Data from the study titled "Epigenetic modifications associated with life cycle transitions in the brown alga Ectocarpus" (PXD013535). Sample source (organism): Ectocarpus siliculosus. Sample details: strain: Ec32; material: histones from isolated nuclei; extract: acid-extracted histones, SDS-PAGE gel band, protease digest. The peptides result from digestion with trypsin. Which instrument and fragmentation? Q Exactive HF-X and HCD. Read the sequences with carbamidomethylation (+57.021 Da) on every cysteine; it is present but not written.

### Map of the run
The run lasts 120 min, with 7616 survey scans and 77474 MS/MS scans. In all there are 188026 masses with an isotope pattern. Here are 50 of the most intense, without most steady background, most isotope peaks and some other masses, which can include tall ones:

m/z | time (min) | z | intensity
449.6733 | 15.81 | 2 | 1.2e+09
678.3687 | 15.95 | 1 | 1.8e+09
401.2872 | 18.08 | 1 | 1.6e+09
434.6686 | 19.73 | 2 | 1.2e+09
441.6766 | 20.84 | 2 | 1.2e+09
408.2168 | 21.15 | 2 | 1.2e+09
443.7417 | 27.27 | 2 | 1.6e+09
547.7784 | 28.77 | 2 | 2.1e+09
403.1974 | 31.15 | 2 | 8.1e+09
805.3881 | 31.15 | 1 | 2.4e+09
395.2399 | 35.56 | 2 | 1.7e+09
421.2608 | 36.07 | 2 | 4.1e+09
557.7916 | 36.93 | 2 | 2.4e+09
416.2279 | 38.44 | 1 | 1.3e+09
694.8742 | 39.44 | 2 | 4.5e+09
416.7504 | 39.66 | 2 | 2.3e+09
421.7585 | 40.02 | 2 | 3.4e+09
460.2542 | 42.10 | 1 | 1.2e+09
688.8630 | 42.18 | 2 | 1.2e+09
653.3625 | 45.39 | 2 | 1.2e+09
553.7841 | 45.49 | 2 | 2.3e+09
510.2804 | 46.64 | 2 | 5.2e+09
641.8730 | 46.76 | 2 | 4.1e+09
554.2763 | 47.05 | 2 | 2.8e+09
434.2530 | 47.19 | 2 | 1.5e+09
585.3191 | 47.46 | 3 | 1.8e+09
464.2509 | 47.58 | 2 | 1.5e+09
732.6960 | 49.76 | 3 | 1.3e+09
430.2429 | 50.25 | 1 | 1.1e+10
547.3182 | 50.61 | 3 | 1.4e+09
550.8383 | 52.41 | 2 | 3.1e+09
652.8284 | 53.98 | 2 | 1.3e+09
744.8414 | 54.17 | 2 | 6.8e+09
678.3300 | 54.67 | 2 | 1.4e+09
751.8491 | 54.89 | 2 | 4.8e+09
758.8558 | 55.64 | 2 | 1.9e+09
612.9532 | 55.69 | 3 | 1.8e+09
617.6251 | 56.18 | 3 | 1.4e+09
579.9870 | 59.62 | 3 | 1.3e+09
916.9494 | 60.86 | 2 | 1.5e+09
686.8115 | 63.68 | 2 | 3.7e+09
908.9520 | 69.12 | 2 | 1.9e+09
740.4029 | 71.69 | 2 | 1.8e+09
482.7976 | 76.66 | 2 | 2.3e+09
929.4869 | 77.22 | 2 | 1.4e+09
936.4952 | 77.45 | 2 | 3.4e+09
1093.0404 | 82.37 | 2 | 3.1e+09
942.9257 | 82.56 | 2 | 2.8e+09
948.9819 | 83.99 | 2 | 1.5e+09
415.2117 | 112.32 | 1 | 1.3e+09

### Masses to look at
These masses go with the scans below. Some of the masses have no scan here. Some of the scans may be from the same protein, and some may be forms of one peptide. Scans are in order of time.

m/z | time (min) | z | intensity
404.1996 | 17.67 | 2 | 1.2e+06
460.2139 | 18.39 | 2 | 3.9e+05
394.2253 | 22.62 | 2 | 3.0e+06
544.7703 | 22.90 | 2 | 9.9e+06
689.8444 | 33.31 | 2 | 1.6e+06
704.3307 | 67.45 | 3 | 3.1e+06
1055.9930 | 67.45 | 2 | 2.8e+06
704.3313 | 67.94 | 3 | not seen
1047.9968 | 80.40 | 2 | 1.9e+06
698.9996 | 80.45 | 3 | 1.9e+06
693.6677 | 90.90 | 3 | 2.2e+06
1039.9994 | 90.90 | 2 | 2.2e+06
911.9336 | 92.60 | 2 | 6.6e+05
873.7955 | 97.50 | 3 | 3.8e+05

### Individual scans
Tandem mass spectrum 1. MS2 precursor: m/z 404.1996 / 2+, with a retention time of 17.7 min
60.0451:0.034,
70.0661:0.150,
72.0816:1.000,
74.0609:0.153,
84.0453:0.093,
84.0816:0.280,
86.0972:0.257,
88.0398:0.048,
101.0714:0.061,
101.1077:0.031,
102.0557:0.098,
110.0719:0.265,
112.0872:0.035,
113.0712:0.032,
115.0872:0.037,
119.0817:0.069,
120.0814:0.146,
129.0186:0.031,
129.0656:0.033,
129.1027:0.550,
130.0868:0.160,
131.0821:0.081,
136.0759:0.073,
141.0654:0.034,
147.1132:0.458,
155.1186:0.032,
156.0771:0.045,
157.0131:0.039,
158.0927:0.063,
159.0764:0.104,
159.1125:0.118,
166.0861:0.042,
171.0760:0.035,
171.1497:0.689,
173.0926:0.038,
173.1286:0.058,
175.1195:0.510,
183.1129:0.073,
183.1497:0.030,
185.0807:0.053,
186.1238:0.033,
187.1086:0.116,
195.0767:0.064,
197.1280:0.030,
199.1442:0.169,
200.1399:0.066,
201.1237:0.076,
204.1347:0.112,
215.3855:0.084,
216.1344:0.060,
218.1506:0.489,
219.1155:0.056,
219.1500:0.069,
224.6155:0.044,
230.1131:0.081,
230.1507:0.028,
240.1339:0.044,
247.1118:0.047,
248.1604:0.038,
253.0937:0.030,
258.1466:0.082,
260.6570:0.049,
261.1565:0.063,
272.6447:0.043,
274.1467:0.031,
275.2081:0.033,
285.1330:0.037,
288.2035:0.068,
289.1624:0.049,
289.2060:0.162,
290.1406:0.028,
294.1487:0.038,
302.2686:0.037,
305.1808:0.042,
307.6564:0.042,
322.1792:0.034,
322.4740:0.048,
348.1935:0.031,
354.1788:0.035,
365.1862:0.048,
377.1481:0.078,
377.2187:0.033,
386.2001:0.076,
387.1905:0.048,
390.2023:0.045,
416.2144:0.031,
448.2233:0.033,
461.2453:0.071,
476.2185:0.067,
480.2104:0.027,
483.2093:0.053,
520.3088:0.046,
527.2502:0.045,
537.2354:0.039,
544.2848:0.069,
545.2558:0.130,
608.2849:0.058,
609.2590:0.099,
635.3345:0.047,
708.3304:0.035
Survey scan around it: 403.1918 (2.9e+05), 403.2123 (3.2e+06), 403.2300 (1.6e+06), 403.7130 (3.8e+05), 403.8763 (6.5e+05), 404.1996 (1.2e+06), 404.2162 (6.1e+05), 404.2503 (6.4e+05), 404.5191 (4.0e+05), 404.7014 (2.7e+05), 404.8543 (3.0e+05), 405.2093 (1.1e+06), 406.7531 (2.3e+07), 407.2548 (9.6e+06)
Interpretation: VVEDAM(ox)K [high]
Protein: CCT-theta (Esi_0014_0013, D8LES4)
Fragment annotation: 72.0816: imm V | 171.1497: a2 | 129.1027: y1-H2O | 147.1132: y1 | 84.0816: imm K-NH3 | 199.1442: b2 | 130.0868: y1-NH3 | 545.2558: y5-CH4SO | 609.2590: y5 | 102.0557: imm E | 84.0453: imm E-H2O | 88.0398: imm D | 365.1862: y3 | 294.1487: y2 | 708.3304: y6 | 416.2144: y4-CH4SO | 101.1077: imm K | 230.1507: y2-CH4SO | 480.2104: y4

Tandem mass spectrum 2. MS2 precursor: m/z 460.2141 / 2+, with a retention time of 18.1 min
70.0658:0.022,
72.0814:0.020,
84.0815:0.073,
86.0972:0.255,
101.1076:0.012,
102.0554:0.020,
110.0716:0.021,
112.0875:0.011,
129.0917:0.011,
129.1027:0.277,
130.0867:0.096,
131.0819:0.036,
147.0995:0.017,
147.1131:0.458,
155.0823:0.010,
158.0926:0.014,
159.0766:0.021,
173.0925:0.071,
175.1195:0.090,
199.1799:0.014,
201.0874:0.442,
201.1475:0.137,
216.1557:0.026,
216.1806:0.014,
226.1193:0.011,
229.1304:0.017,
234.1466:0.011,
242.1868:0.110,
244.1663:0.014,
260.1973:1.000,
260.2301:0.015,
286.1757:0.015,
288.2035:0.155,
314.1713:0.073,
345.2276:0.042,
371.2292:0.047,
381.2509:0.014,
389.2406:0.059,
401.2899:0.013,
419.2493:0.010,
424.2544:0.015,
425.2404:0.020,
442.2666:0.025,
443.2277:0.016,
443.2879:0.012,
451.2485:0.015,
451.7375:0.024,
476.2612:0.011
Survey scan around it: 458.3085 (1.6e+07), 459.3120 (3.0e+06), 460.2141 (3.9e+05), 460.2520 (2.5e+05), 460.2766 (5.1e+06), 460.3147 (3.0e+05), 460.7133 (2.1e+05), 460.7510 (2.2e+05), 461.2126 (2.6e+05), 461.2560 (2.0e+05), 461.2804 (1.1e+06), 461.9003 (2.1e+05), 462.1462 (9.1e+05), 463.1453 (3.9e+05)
Interpretation: unknown

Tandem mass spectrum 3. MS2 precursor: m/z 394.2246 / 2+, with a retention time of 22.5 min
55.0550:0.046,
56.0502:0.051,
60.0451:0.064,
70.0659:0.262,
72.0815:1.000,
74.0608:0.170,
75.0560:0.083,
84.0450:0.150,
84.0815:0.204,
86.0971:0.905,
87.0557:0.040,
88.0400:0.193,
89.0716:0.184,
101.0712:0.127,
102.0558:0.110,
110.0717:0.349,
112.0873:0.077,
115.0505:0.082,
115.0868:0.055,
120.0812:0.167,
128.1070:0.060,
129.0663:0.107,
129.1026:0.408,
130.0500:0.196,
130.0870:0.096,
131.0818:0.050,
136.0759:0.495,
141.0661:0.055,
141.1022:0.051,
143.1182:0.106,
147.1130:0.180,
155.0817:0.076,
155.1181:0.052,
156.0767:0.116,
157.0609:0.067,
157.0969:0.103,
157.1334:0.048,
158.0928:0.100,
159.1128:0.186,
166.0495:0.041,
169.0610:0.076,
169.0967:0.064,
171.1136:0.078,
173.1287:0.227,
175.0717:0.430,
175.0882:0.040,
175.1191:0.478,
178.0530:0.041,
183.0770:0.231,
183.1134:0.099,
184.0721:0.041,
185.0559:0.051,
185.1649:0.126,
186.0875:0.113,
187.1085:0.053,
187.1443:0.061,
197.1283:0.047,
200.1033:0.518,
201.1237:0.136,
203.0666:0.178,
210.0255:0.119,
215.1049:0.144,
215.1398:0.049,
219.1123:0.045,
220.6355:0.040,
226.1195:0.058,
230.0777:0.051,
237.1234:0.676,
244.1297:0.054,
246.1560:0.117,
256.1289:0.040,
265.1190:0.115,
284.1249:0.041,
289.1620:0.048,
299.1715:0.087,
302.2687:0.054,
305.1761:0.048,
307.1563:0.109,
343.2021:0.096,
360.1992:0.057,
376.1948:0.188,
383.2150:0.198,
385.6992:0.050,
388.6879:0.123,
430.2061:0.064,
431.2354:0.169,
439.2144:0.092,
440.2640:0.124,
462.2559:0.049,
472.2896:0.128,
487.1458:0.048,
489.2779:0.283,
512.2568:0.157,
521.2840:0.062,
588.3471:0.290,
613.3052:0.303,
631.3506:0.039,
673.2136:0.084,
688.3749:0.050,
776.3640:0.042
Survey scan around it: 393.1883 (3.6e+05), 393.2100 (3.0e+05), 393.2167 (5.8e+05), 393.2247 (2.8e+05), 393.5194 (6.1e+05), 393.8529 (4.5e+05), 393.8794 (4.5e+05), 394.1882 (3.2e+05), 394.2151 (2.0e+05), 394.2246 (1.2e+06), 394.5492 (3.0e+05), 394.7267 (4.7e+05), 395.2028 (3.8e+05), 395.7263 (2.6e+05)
Interpretation: VGSIAGGAR [fairly high]
Protein: 30S ribosomal protein S18 (Esi_0047_0095, D7G2B0)
Fragment annotation: 72.0815: imm V | 86.0971: imm L/I | 175.1191: y1 | 129.1026: a2 | 431.2354: y5 | 246.1560: y2 | 186.0875: int AGG | 157.0969: b2 | 158.0928: y1-NH3 | 299.1715: int IAGG | 112.0873: imm R-NH3 | 60.0451: imm S | 226.1195: b3-H2O | 360.1992: y4 | 244.1297: b3 | 688.3749: y8 | 631.3506: y7
Likely also present: DSVTYTEHAR, charge 3, m/z 393.52; its peaks: 203.0666: b2 | 383.2150: y3 | 512.2568: y4 | 613.3052: y5 | 776.3640: y6

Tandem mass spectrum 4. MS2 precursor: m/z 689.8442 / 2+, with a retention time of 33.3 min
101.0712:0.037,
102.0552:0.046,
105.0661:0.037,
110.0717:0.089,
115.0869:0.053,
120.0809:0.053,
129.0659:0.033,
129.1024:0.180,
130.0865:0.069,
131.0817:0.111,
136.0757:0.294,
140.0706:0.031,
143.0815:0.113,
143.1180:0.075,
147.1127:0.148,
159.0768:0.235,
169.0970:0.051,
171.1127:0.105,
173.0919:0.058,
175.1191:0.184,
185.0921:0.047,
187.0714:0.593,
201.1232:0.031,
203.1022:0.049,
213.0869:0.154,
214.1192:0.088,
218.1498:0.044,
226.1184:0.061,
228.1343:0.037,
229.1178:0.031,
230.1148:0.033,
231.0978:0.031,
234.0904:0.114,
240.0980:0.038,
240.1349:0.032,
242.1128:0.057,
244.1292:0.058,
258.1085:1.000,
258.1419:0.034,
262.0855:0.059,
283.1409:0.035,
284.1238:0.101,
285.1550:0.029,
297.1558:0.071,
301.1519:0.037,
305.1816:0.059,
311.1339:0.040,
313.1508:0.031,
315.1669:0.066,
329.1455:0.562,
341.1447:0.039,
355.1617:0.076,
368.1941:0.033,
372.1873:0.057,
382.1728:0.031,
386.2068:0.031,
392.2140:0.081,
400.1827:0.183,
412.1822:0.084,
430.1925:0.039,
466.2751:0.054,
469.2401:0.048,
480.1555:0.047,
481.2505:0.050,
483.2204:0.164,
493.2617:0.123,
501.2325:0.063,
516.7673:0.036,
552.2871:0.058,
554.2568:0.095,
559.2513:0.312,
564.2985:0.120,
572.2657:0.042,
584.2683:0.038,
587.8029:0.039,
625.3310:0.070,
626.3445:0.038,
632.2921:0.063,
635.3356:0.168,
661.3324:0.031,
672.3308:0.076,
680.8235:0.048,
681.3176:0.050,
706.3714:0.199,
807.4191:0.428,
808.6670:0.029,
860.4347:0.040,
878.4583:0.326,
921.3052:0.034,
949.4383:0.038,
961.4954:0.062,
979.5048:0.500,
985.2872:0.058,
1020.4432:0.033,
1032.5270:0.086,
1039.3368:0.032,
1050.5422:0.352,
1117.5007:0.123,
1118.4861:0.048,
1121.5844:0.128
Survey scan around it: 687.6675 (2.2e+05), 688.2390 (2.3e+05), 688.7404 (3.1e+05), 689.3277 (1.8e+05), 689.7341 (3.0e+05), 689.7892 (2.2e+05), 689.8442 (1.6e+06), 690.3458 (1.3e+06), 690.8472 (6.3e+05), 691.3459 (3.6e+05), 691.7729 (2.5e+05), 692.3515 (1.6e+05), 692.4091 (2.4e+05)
Interpretation: DAAAATATAAATSSAK [high]
Protein: 30S ribosomal protein S18 (Esi_0047_0095, D7G2B0)
Fragment annotation: 258.1085: b3 | 187.0714: b2 | 329.1455: b4 | 979.5048: y11 | 807.4191: y9 | 1050.5422: y12 | 878.4583: y10 | 159.0768: a2 | 706.3714: y8 | 400.1827: b5 | 129.1024: y1-H2O | 635.3356: y7 | 483.2204: b6-H2O | 147.1127: y1 | 1121.5844: y13 | 493.2617: y5 | 564.2985: y6 | 143.0815: int AA | 554.2568: b7-H2O | 214.1192: int AAA | 1032.5270: y12-H2O | 392.2140: y4 | 130.0865: y1-NH3 | 315.1669: int AAAT | 501.2325: b6 | 961.4954: y11-H2O | 226.1184: int AAT-H2O | 305.1816: y3 | 173.0919: int AT | 244.1292: int AAT | 552.2871: y13-H2O^2 | 372.1873: a5 | 115.0869: int AA-CO | 481.2505: y11-H2O^2 | 218.1498: y2 | 572.2657: b7 | 311.1339: b4-H2O | 587.8029: y14-H2O^2 | 240.0980: b3-H2O | 301.1519: a4 | 516.7673: y12-H2O^2 | 230.1148: a3 | 201.1232: y2-NH3 | 382.1728: b5-H2O | 285.1550: int AAAA

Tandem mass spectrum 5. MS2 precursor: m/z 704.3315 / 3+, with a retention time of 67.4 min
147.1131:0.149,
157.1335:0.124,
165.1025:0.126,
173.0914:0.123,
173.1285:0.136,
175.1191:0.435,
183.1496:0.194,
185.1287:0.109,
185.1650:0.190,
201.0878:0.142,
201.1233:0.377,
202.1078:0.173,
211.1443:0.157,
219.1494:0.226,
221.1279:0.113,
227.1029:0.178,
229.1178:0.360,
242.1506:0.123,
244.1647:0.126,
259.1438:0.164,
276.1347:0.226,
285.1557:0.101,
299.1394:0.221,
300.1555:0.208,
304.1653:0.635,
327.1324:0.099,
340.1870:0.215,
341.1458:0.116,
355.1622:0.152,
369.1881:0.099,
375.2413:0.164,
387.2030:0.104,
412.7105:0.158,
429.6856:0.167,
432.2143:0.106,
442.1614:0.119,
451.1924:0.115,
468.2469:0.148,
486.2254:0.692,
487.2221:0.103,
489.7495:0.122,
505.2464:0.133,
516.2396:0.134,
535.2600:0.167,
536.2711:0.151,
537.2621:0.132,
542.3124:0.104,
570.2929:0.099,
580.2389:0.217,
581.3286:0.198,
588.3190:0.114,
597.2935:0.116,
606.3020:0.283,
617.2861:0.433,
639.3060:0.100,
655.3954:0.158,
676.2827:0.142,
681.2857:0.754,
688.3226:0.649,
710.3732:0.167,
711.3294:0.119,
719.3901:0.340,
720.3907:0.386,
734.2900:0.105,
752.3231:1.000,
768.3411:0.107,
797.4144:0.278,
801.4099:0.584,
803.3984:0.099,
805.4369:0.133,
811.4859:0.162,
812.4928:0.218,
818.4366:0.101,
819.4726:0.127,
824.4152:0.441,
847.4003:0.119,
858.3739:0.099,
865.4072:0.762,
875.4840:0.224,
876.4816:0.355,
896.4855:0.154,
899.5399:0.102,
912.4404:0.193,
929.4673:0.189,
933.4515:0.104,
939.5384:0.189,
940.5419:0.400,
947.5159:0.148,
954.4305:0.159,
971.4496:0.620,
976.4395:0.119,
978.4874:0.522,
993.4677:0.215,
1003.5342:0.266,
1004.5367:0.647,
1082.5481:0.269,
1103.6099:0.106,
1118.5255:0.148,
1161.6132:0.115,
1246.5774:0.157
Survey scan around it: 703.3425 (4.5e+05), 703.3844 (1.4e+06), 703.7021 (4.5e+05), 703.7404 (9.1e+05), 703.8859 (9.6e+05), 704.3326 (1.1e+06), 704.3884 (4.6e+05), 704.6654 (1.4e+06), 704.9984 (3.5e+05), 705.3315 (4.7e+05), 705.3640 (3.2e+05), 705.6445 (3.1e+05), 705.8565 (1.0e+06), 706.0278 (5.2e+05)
Interpretation: IPELQENM(ox)FQLATEM(ox)ER [high]
Protein: Similar to vacuolar protein sorting 24 homolog (Esi_0083_0037, D7G7G8)
Fragment annotation: 752.3231: y6 | 865.4072: y7 | 681.2857: y5 | 688.3226: y6-CH4SO | 304.1653: y2 | 971.4496: b8 | 801.4099: y7-CH4SO | 824.4152: b7 | 175.1191: y1 | 617.2861: y5-CH4SO | 580.2389: y4 | 993.4677: y8 | 340.1870: b3 | 581.3286: b5 | 183.1496: a2 | 929.4673: y8-CH4SO | 710.3732: b6 | 954.4305: b8-NH3 | 211.1443: b2 | 1246.5774: b10 | 468.2469: int PELQ | 1118.5255: b9 | 516.2396: y4-CH4SO | 976.4395: y8-NH3 | 847.4003: y7-H2O | 711.3294: int PELQEN | 341.1458: y5^2 | 451.1924: y3

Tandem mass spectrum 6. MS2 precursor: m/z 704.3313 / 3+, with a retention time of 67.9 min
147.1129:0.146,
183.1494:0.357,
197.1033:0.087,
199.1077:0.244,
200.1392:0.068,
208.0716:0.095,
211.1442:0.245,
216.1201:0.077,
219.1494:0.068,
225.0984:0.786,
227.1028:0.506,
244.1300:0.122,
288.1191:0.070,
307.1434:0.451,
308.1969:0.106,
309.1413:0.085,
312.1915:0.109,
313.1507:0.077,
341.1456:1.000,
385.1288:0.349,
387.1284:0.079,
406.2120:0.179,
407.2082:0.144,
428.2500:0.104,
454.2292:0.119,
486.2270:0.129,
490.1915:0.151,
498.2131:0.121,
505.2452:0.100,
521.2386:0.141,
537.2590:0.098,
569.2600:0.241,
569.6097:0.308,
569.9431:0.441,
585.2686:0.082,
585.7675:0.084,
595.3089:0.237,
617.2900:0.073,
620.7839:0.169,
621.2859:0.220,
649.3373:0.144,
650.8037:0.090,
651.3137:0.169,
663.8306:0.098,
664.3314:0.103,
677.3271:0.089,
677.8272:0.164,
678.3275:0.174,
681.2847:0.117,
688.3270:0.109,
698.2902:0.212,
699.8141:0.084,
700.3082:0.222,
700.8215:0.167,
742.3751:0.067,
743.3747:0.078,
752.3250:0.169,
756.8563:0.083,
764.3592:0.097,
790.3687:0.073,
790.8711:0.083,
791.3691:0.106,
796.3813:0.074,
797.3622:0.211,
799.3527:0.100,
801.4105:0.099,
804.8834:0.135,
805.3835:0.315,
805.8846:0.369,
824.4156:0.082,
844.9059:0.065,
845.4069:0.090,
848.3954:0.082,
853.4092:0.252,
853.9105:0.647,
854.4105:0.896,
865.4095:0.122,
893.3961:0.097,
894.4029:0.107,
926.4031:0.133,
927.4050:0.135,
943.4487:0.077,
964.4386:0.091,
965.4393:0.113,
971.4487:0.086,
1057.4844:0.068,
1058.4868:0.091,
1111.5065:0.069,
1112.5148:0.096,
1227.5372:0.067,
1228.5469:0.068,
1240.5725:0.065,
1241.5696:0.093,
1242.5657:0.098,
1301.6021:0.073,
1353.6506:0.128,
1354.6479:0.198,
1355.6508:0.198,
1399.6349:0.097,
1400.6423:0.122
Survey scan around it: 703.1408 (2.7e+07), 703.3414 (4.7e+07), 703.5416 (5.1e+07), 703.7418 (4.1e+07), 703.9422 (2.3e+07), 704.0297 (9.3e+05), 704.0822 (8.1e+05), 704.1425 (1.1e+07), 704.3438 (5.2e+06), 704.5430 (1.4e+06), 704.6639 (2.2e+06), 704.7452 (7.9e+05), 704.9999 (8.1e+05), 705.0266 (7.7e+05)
The same precursor as scan 5. The peaks in common include that scan's b2, b7, b8, y5, y5^2, y6 and y7.
Interpretation: IPELQENM(ox)FQLATEM(ox)ER [fairly high]
Protein: Similar to vacuolar protein sorting 24 homolog (Esi_0083_0037, D7G7G8)
Fragment annotation: 341.1456: y5^2 | 183.1494: a2 | 211.1442: b2 | 752.3250: y6 | 865.4095: y7 | 681.2847: y5 | 312.1915: a3 | 688.3270: y6-CH4SO | 801.4105: y7-CH4SO | 971.4487: b8 | 824.4156: b7 | 617.2900: y5-CH4SO
Likely also present: SHCIAEVEKDAIPENLPPLTADFAEDKDVCK, charge 5, m/z 703.14; its peaks: 147.1129: y1 | 225.0984: b2 | 307.1434: y2 | 385.1288: b3 | 406.2120: y3 | 498.2131: b4 | 521.2386: y4 | 649.3373: y5 | 698.2902: b6 | 764.3592: y6 | 797.3622: b7 | 926.4031: b8 | 964.4386: y8 | 1111.5065: y9 | 1353.6506: b12

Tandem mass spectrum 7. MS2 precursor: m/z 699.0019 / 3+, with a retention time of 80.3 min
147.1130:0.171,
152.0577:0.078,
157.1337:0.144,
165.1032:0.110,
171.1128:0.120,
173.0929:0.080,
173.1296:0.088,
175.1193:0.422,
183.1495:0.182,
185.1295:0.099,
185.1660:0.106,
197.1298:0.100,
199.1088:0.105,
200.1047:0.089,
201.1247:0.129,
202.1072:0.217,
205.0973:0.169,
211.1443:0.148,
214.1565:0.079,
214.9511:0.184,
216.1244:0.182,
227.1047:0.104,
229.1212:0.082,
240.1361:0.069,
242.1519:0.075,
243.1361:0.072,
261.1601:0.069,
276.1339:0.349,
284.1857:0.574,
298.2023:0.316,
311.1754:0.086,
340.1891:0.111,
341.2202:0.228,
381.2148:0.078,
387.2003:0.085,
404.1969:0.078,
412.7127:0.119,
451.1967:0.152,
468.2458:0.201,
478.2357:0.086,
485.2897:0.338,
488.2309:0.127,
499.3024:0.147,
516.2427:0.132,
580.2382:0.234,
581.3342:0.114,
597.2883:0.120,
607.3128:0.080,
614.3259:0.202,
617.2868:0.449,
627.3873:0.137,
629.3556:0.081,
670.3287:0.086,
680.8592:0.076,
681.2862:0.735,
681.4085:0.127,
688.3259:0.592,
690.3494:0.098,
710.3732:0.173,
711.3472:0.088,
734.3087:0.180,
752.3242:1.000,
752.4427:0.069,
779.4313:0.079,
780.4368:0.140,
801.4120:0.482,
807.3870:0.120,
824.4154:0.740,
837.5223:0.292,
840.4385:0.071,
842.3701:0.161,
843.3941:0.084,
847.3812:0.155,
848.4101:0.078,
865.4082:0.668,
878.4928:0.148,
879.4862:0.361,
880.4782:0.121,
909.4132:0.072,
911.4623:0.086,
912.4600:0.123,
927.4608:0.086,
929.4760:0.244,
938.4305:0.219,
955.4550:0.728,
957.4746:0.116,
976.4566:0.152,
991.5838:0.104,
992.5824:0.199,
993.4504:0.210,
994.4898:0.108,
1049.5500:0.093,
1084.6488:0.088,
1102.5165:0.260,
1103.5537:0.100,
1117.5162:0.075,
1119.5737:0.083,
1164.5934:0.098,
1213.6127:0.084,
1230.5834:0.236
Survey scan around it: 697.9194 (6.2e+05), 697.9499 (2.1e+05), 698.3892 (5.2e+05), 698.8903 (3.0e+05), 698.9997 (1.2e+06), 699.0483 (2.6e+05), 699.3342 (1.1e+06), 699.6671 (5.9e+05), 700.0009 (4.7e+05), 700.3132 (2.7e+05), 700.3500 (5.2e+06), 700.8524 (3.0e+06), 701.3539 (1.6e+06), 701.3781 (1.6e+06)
Compared with scan 6, this peptide measures about 15.99 Da lighter. Shared peaks include that scan's b2, b7, y5, y6 and y7. Shifted by that mass: scan 6's b8 to 955.4550.
Interpretation: IPELQENMFQLATEM(ox)ER [high]
Protein: Similar to vacuolar protein sorting 24 homolog (Esi_0083_0037, D7G7G8)
Fragment annotation: 752.3242: y6 | 824.4154: b7 | 681.2862: y5 | 955.4550: b8 | 865.4082: y7 | 688.3259: y6-CH4SO | 801.4120: y7-CH4SO | 617.2868: y5-CH4SO | 175.1193: y1 | 1102.5165: b9 | 1230.5834: b10 | 580.2382: y4 | 938.4305: b8-NH3 | 468.2458: int PELQ | 183.1495: a2 | 734.3087: y6-H2O | 710.3732: b6 | 451.1967: y3 | 211.1443: b2 | 516.2427: y4-CH4SO | 488.2309: y8-H2O^2 | 597.2883: int PELQE | 807.3870: b7-NH3 | 581.3342: b5 | 340.1891: b3 | 927.4608: a8 | 387.2003: y3-CH4SO
Likely also present: FGAQIVDALVAYK, charge 2, m/z 697.89; its peaks: 147.1130: y1 | 205.0973: b2 | 276.1339: b3 | 381.2148: y3 | 779.4313: y7 | 878.4928: y8 | 991.5838: y9

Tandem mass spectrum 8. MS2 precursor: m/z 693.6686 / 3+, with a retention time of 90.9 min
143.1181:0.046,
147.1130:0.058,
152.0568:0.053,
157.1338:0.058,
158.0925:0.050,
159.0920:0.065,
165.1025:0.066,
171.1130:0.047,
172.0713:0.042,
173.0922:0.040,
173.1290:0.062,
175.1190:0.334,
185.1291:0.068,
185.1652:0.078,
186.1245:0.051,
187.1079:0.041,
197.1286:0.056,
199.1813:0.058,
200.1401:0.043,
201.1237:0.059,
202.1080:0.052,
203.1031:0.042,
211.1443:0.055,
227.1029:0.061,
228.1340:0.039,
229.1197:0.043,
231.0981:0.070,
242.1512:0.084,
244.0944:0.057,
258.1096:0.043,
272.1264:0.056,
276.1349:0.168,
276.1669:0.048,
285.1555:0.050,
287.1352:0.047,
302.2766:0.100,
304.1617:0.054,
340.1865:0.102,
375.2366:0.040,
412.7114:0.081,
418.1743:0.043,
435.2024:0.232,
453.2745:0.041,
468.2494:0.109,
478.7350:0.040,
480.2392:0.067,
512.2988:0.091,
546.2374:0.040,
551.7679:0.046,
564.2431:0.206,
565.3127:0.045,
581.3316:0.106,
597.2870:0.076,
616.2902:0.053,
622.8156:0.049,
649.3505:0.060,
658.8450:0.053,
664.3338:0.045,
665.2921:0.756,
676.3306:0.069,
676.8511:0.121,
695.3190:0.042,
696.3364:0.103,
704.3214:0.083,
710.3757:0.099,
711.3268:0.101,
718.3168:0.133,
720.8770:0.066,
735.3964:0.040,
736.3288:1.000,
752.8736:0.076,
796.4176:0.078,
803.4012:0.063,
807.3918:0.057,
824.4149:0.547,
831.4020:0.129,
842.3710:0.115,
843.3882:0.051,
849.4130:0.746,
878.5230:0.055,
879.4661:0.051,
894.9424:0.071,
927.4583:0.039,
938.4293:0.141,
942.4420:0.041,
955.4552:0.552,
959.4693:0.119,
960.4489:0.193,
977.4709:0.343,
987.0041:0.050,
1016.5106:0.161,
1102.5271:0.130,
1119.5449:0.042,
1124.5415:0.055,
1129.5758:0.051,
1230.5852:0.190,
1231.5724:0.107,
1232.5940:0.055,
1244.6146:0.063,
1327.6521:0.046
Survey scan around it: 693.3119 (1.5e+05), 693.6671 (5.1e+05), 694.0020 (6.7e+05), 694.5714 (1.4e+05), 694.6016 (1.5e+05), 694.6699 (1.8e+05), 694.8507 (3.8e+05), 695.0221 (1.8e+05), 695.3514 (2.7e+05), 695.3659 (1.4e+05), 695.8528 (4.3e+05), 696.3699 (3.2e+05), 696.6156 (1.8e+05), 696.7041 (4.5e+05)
Against scan 7, this peptide measures about 16.00 Da lighter. Recurring here: that scan's b3, b5, b6, b7, b8, b9, b10 and y1. Moved by the same mass: scan 7's y3 to 435.2024, y4 to 564.2431, y5 to 665.2921, y6 to 736.3288, y7 to 849.4130.
Interpretation: IPELQENMFQLATEMER [high]
Protein: Similar to vacuolar protein sorting 24 homolog (Esi_0083_0037, D7G7G8)
Fragment annotation: 736.3288: y6 | 665.2921: y5 | 849.4130: y7 | 955.4552: b8 | 824.4149: b7 | 977.4709: y8 | 175.1190: y1 | 435.2024: y3 | 564.2431: y4 | 960.4489: y8-NH3 | 1230.5852: b10 | 276.1349: int FQ | 938.4293: b8-NH3 | 718.3168: y6-H2O | 1102.5271: b9 | 831.4020: y7-H2O | 959.4693: y8-H2O | 581.3316: b5 | 340.1865: b3 | 711.3268: int PELQEN | 710.3757: b6 | 242.1512: int LQ | 597.2870: int PELQE | 231.0981: int TE | 185.1291: int LA | 480.2392: y8-H2O^2 | 227.1029: int PE | 157.1338: int LA-CO | 244.0944: int EN | 807.3918: b7-NH3 | 1124.5415: y9 | 211.1443: b2 | 304.1617: y2 | 158.0925: y1-NH3 | 287.1352: y2-NH3 | 258.1096: int QE | 418.1743: y3-NH3 | 203.1031: int TE-CO | 453.2745: b4 | 173.0922: int AT | 546.2374: y4-H2O | 927.4583: a8
Likely also present: VSSTEEAVALGNLLM(ox)DLGYFHHVTR, charge 4, m/z 694.60; its peaks: 187.1079: b2 | 276.1669: y2 | 375.2366: y3 | 649.3505: y5 | 796.4176: y6 | 1016.5106: y8 | 1244.6146: y10

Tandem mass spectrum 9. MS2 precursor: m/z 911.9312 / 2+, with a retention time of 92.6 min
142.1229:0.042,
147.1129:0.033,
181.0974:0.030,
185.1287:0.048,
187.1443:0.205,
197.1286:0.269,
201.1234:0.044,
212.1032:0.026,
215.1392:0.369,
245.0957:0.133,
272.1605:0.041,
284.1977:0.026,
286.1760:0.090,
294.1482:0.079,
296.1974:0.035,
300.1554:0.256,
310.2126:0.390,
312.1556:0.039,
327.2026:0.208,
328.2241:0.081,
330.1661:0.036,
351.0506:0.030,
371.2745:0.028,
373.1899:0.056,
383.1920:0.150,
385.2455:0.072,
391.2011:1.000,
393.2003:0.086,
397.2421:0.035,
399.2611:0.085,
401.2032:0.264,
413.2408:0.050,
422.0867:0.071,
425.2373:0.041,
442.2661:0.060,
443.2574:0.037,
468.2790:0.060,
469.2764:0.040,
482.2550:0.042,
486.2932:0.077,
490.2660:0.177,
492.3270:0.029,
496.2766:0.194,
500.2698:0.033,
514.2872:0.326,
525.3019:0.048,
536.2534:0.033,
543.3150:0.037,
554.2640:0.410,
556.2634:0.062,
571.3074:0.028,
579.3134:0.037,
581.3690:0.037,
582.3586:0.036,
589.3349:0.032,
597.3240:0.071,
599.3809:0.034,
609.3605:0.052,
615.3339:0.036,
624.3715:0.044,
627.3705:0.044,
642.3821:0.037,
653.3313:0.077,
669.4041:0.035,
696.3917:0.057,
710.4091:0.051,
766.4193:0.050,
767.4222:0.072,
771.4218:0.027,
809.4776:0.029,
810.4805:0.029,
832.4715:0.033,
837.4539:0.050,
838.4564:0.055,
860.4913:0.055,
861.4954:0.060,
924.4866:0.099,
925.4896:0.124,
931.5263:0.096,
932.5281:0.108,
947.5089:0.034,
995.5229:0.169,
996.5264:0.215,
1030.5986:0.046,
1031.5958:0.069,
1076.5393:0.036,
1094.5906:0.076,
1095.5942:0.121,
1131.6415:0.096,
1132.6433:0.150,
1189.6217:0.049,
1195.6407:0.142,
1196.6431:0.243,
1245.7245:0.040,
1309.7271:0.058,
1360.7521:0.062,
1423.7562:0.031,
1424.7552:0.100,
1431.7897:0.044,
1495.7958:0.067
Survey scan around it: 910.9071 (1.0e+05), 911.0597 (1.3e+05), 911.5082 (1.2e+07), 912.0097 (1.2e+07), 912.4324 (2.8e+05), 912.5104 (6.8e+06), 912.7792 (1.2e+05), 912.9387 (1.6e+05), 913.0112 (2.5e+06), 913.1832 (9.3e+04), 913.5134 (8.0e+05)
Interpretation: none found
Part of the spectrum fits: ITLADITVASALVYPM(ox)K, charge 2, m/z 911.51; its peaks: 147.1129: y1 | 215.1392: b2 | 294.1482: y2 | 328.2241: b3 | 391.2011: y3 | 399.2611: b4 | 514.2872: b5 | 554.2640: y4 | 627.3705: b6 | 653.3313: y5 | 766.4193: y6 | 837.4539: y7 | 924.4866: y8 | 995.5229: y9 | 1094.5906: y10 | 1195.6407: y11 | 1423.7562: y13

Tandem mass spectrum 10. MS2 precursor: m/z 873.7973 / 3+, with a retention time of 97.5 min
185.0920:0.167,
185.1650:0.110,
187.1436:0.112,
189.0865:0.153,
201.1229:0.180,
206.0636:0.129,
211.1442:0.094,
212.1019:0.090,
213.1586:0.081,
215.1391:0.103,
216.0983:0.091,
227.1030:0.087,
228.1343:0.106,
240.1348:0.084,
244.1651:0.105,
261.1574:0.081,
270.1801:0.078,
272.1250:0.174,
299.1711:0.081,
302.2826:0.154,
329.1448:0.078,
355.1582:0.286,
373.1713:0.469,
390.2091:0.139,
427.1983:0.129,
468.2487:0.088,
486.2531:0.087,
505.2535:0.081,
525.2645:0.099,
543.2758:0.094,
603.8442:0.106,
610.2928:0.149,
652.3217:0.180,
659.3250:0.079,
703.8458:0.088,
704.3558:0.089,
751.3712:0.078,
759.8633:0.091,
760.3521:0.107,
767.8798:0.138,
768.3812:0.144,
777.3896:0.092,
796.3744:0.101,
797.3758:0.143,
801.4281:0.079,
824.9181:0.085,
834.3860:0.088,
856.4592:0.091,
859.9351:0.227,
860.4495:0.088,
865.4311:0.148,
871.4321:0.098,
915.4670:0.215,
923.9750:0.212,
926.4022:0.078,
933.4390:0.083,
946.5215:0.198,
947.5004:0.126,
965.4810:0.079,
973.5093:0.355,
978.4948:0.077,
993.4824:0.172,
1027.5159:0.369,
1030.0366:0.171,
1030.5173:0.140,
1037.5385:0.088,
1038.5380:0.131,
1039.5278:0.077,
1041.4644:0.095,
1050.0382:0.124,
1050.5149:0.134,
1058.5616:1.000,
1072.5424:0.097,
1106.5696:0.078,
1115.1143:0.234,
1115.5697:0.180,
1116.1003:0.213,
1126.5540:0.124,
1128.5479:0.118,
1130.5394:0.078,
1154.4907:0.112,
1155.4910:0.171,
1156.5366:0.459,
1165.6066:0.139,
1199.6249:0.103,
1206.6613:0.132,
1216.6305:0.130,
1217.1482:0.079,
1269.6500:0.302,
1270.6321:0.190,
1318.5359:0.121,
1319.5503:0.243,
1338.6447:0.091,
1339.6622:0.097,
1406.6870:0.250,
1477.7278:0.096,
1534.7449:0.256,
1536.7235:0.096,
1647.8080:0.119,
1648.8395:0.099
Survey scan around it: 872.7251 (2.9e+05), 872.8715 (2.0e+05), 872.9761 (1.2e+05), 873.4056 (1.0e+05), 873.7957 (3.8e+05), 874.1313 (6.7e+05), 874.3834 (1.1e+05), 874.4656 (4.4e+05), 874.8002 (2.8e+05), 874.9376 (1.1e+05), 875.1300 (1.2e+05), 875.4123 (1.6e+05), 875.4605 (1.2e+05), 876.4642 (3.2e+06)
Interpretation: no peptide assigned

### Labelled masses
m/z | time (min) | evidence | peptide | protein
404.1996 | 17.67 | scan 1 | VVEDAM(ox)K | CCT-theta (D8LES4)
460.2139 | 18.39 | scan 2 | unknown | -
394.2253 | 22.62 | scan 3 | VGSIAGGAR | 30S ribosomal protein S18 (D7G2B0)
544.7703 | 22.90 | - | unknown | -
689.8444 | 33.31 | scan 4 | DAAAATATAAATSSAK | 30S ribosomal protein S18 (D7G2B0)
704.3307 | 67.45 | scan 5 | IPELQENM(ox)FQLATEM(ox)ER | Similar to vacuolar protein sorting 24 homolog (D7G7G8)
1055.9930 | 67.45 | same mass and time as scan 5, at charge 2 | IPELQENM(ox)FQLATEM(ox)ER | Similar to vacuolar protein sorting 24 homolog (D7G7G8)
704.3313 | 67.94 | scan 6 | IPELQENM(ox)FQLATEM(ox)ER | Similar to vacuolar protein sorting 24 homolog (D7G7G8)
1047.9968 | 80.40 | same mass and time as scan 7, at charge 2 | IPELQENMFQLATEM(ox)ER | Similar to vacuolar protein sorting 24 homolog (D7G7G8)
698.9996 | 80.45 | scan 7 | IPELQENMFQLATEM(ox)ER | Similar to vacuolar protein sorting 24 homolog (D7G7G8)
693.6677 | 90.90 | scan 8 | IPELQENMFQLATEMER | Similar to vacuolar protein sorting 24 homolog (D7G7G8)
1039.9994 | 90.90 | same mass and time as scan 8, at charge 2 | IPELQENMFQLATEMER | Similar to vacuolar protein sorting 24 homolog (D7G7G8)
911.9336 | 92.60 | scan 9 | unknown | -
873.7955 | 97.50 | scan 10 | unknown | -

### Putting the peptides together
- Scans 3 and 4: 2 peptides of 30S ribosomal protein S18 (Esi_0047_0095, D7G2B0). These scans cover residues 171-179 and 183-198 of its 400 residues.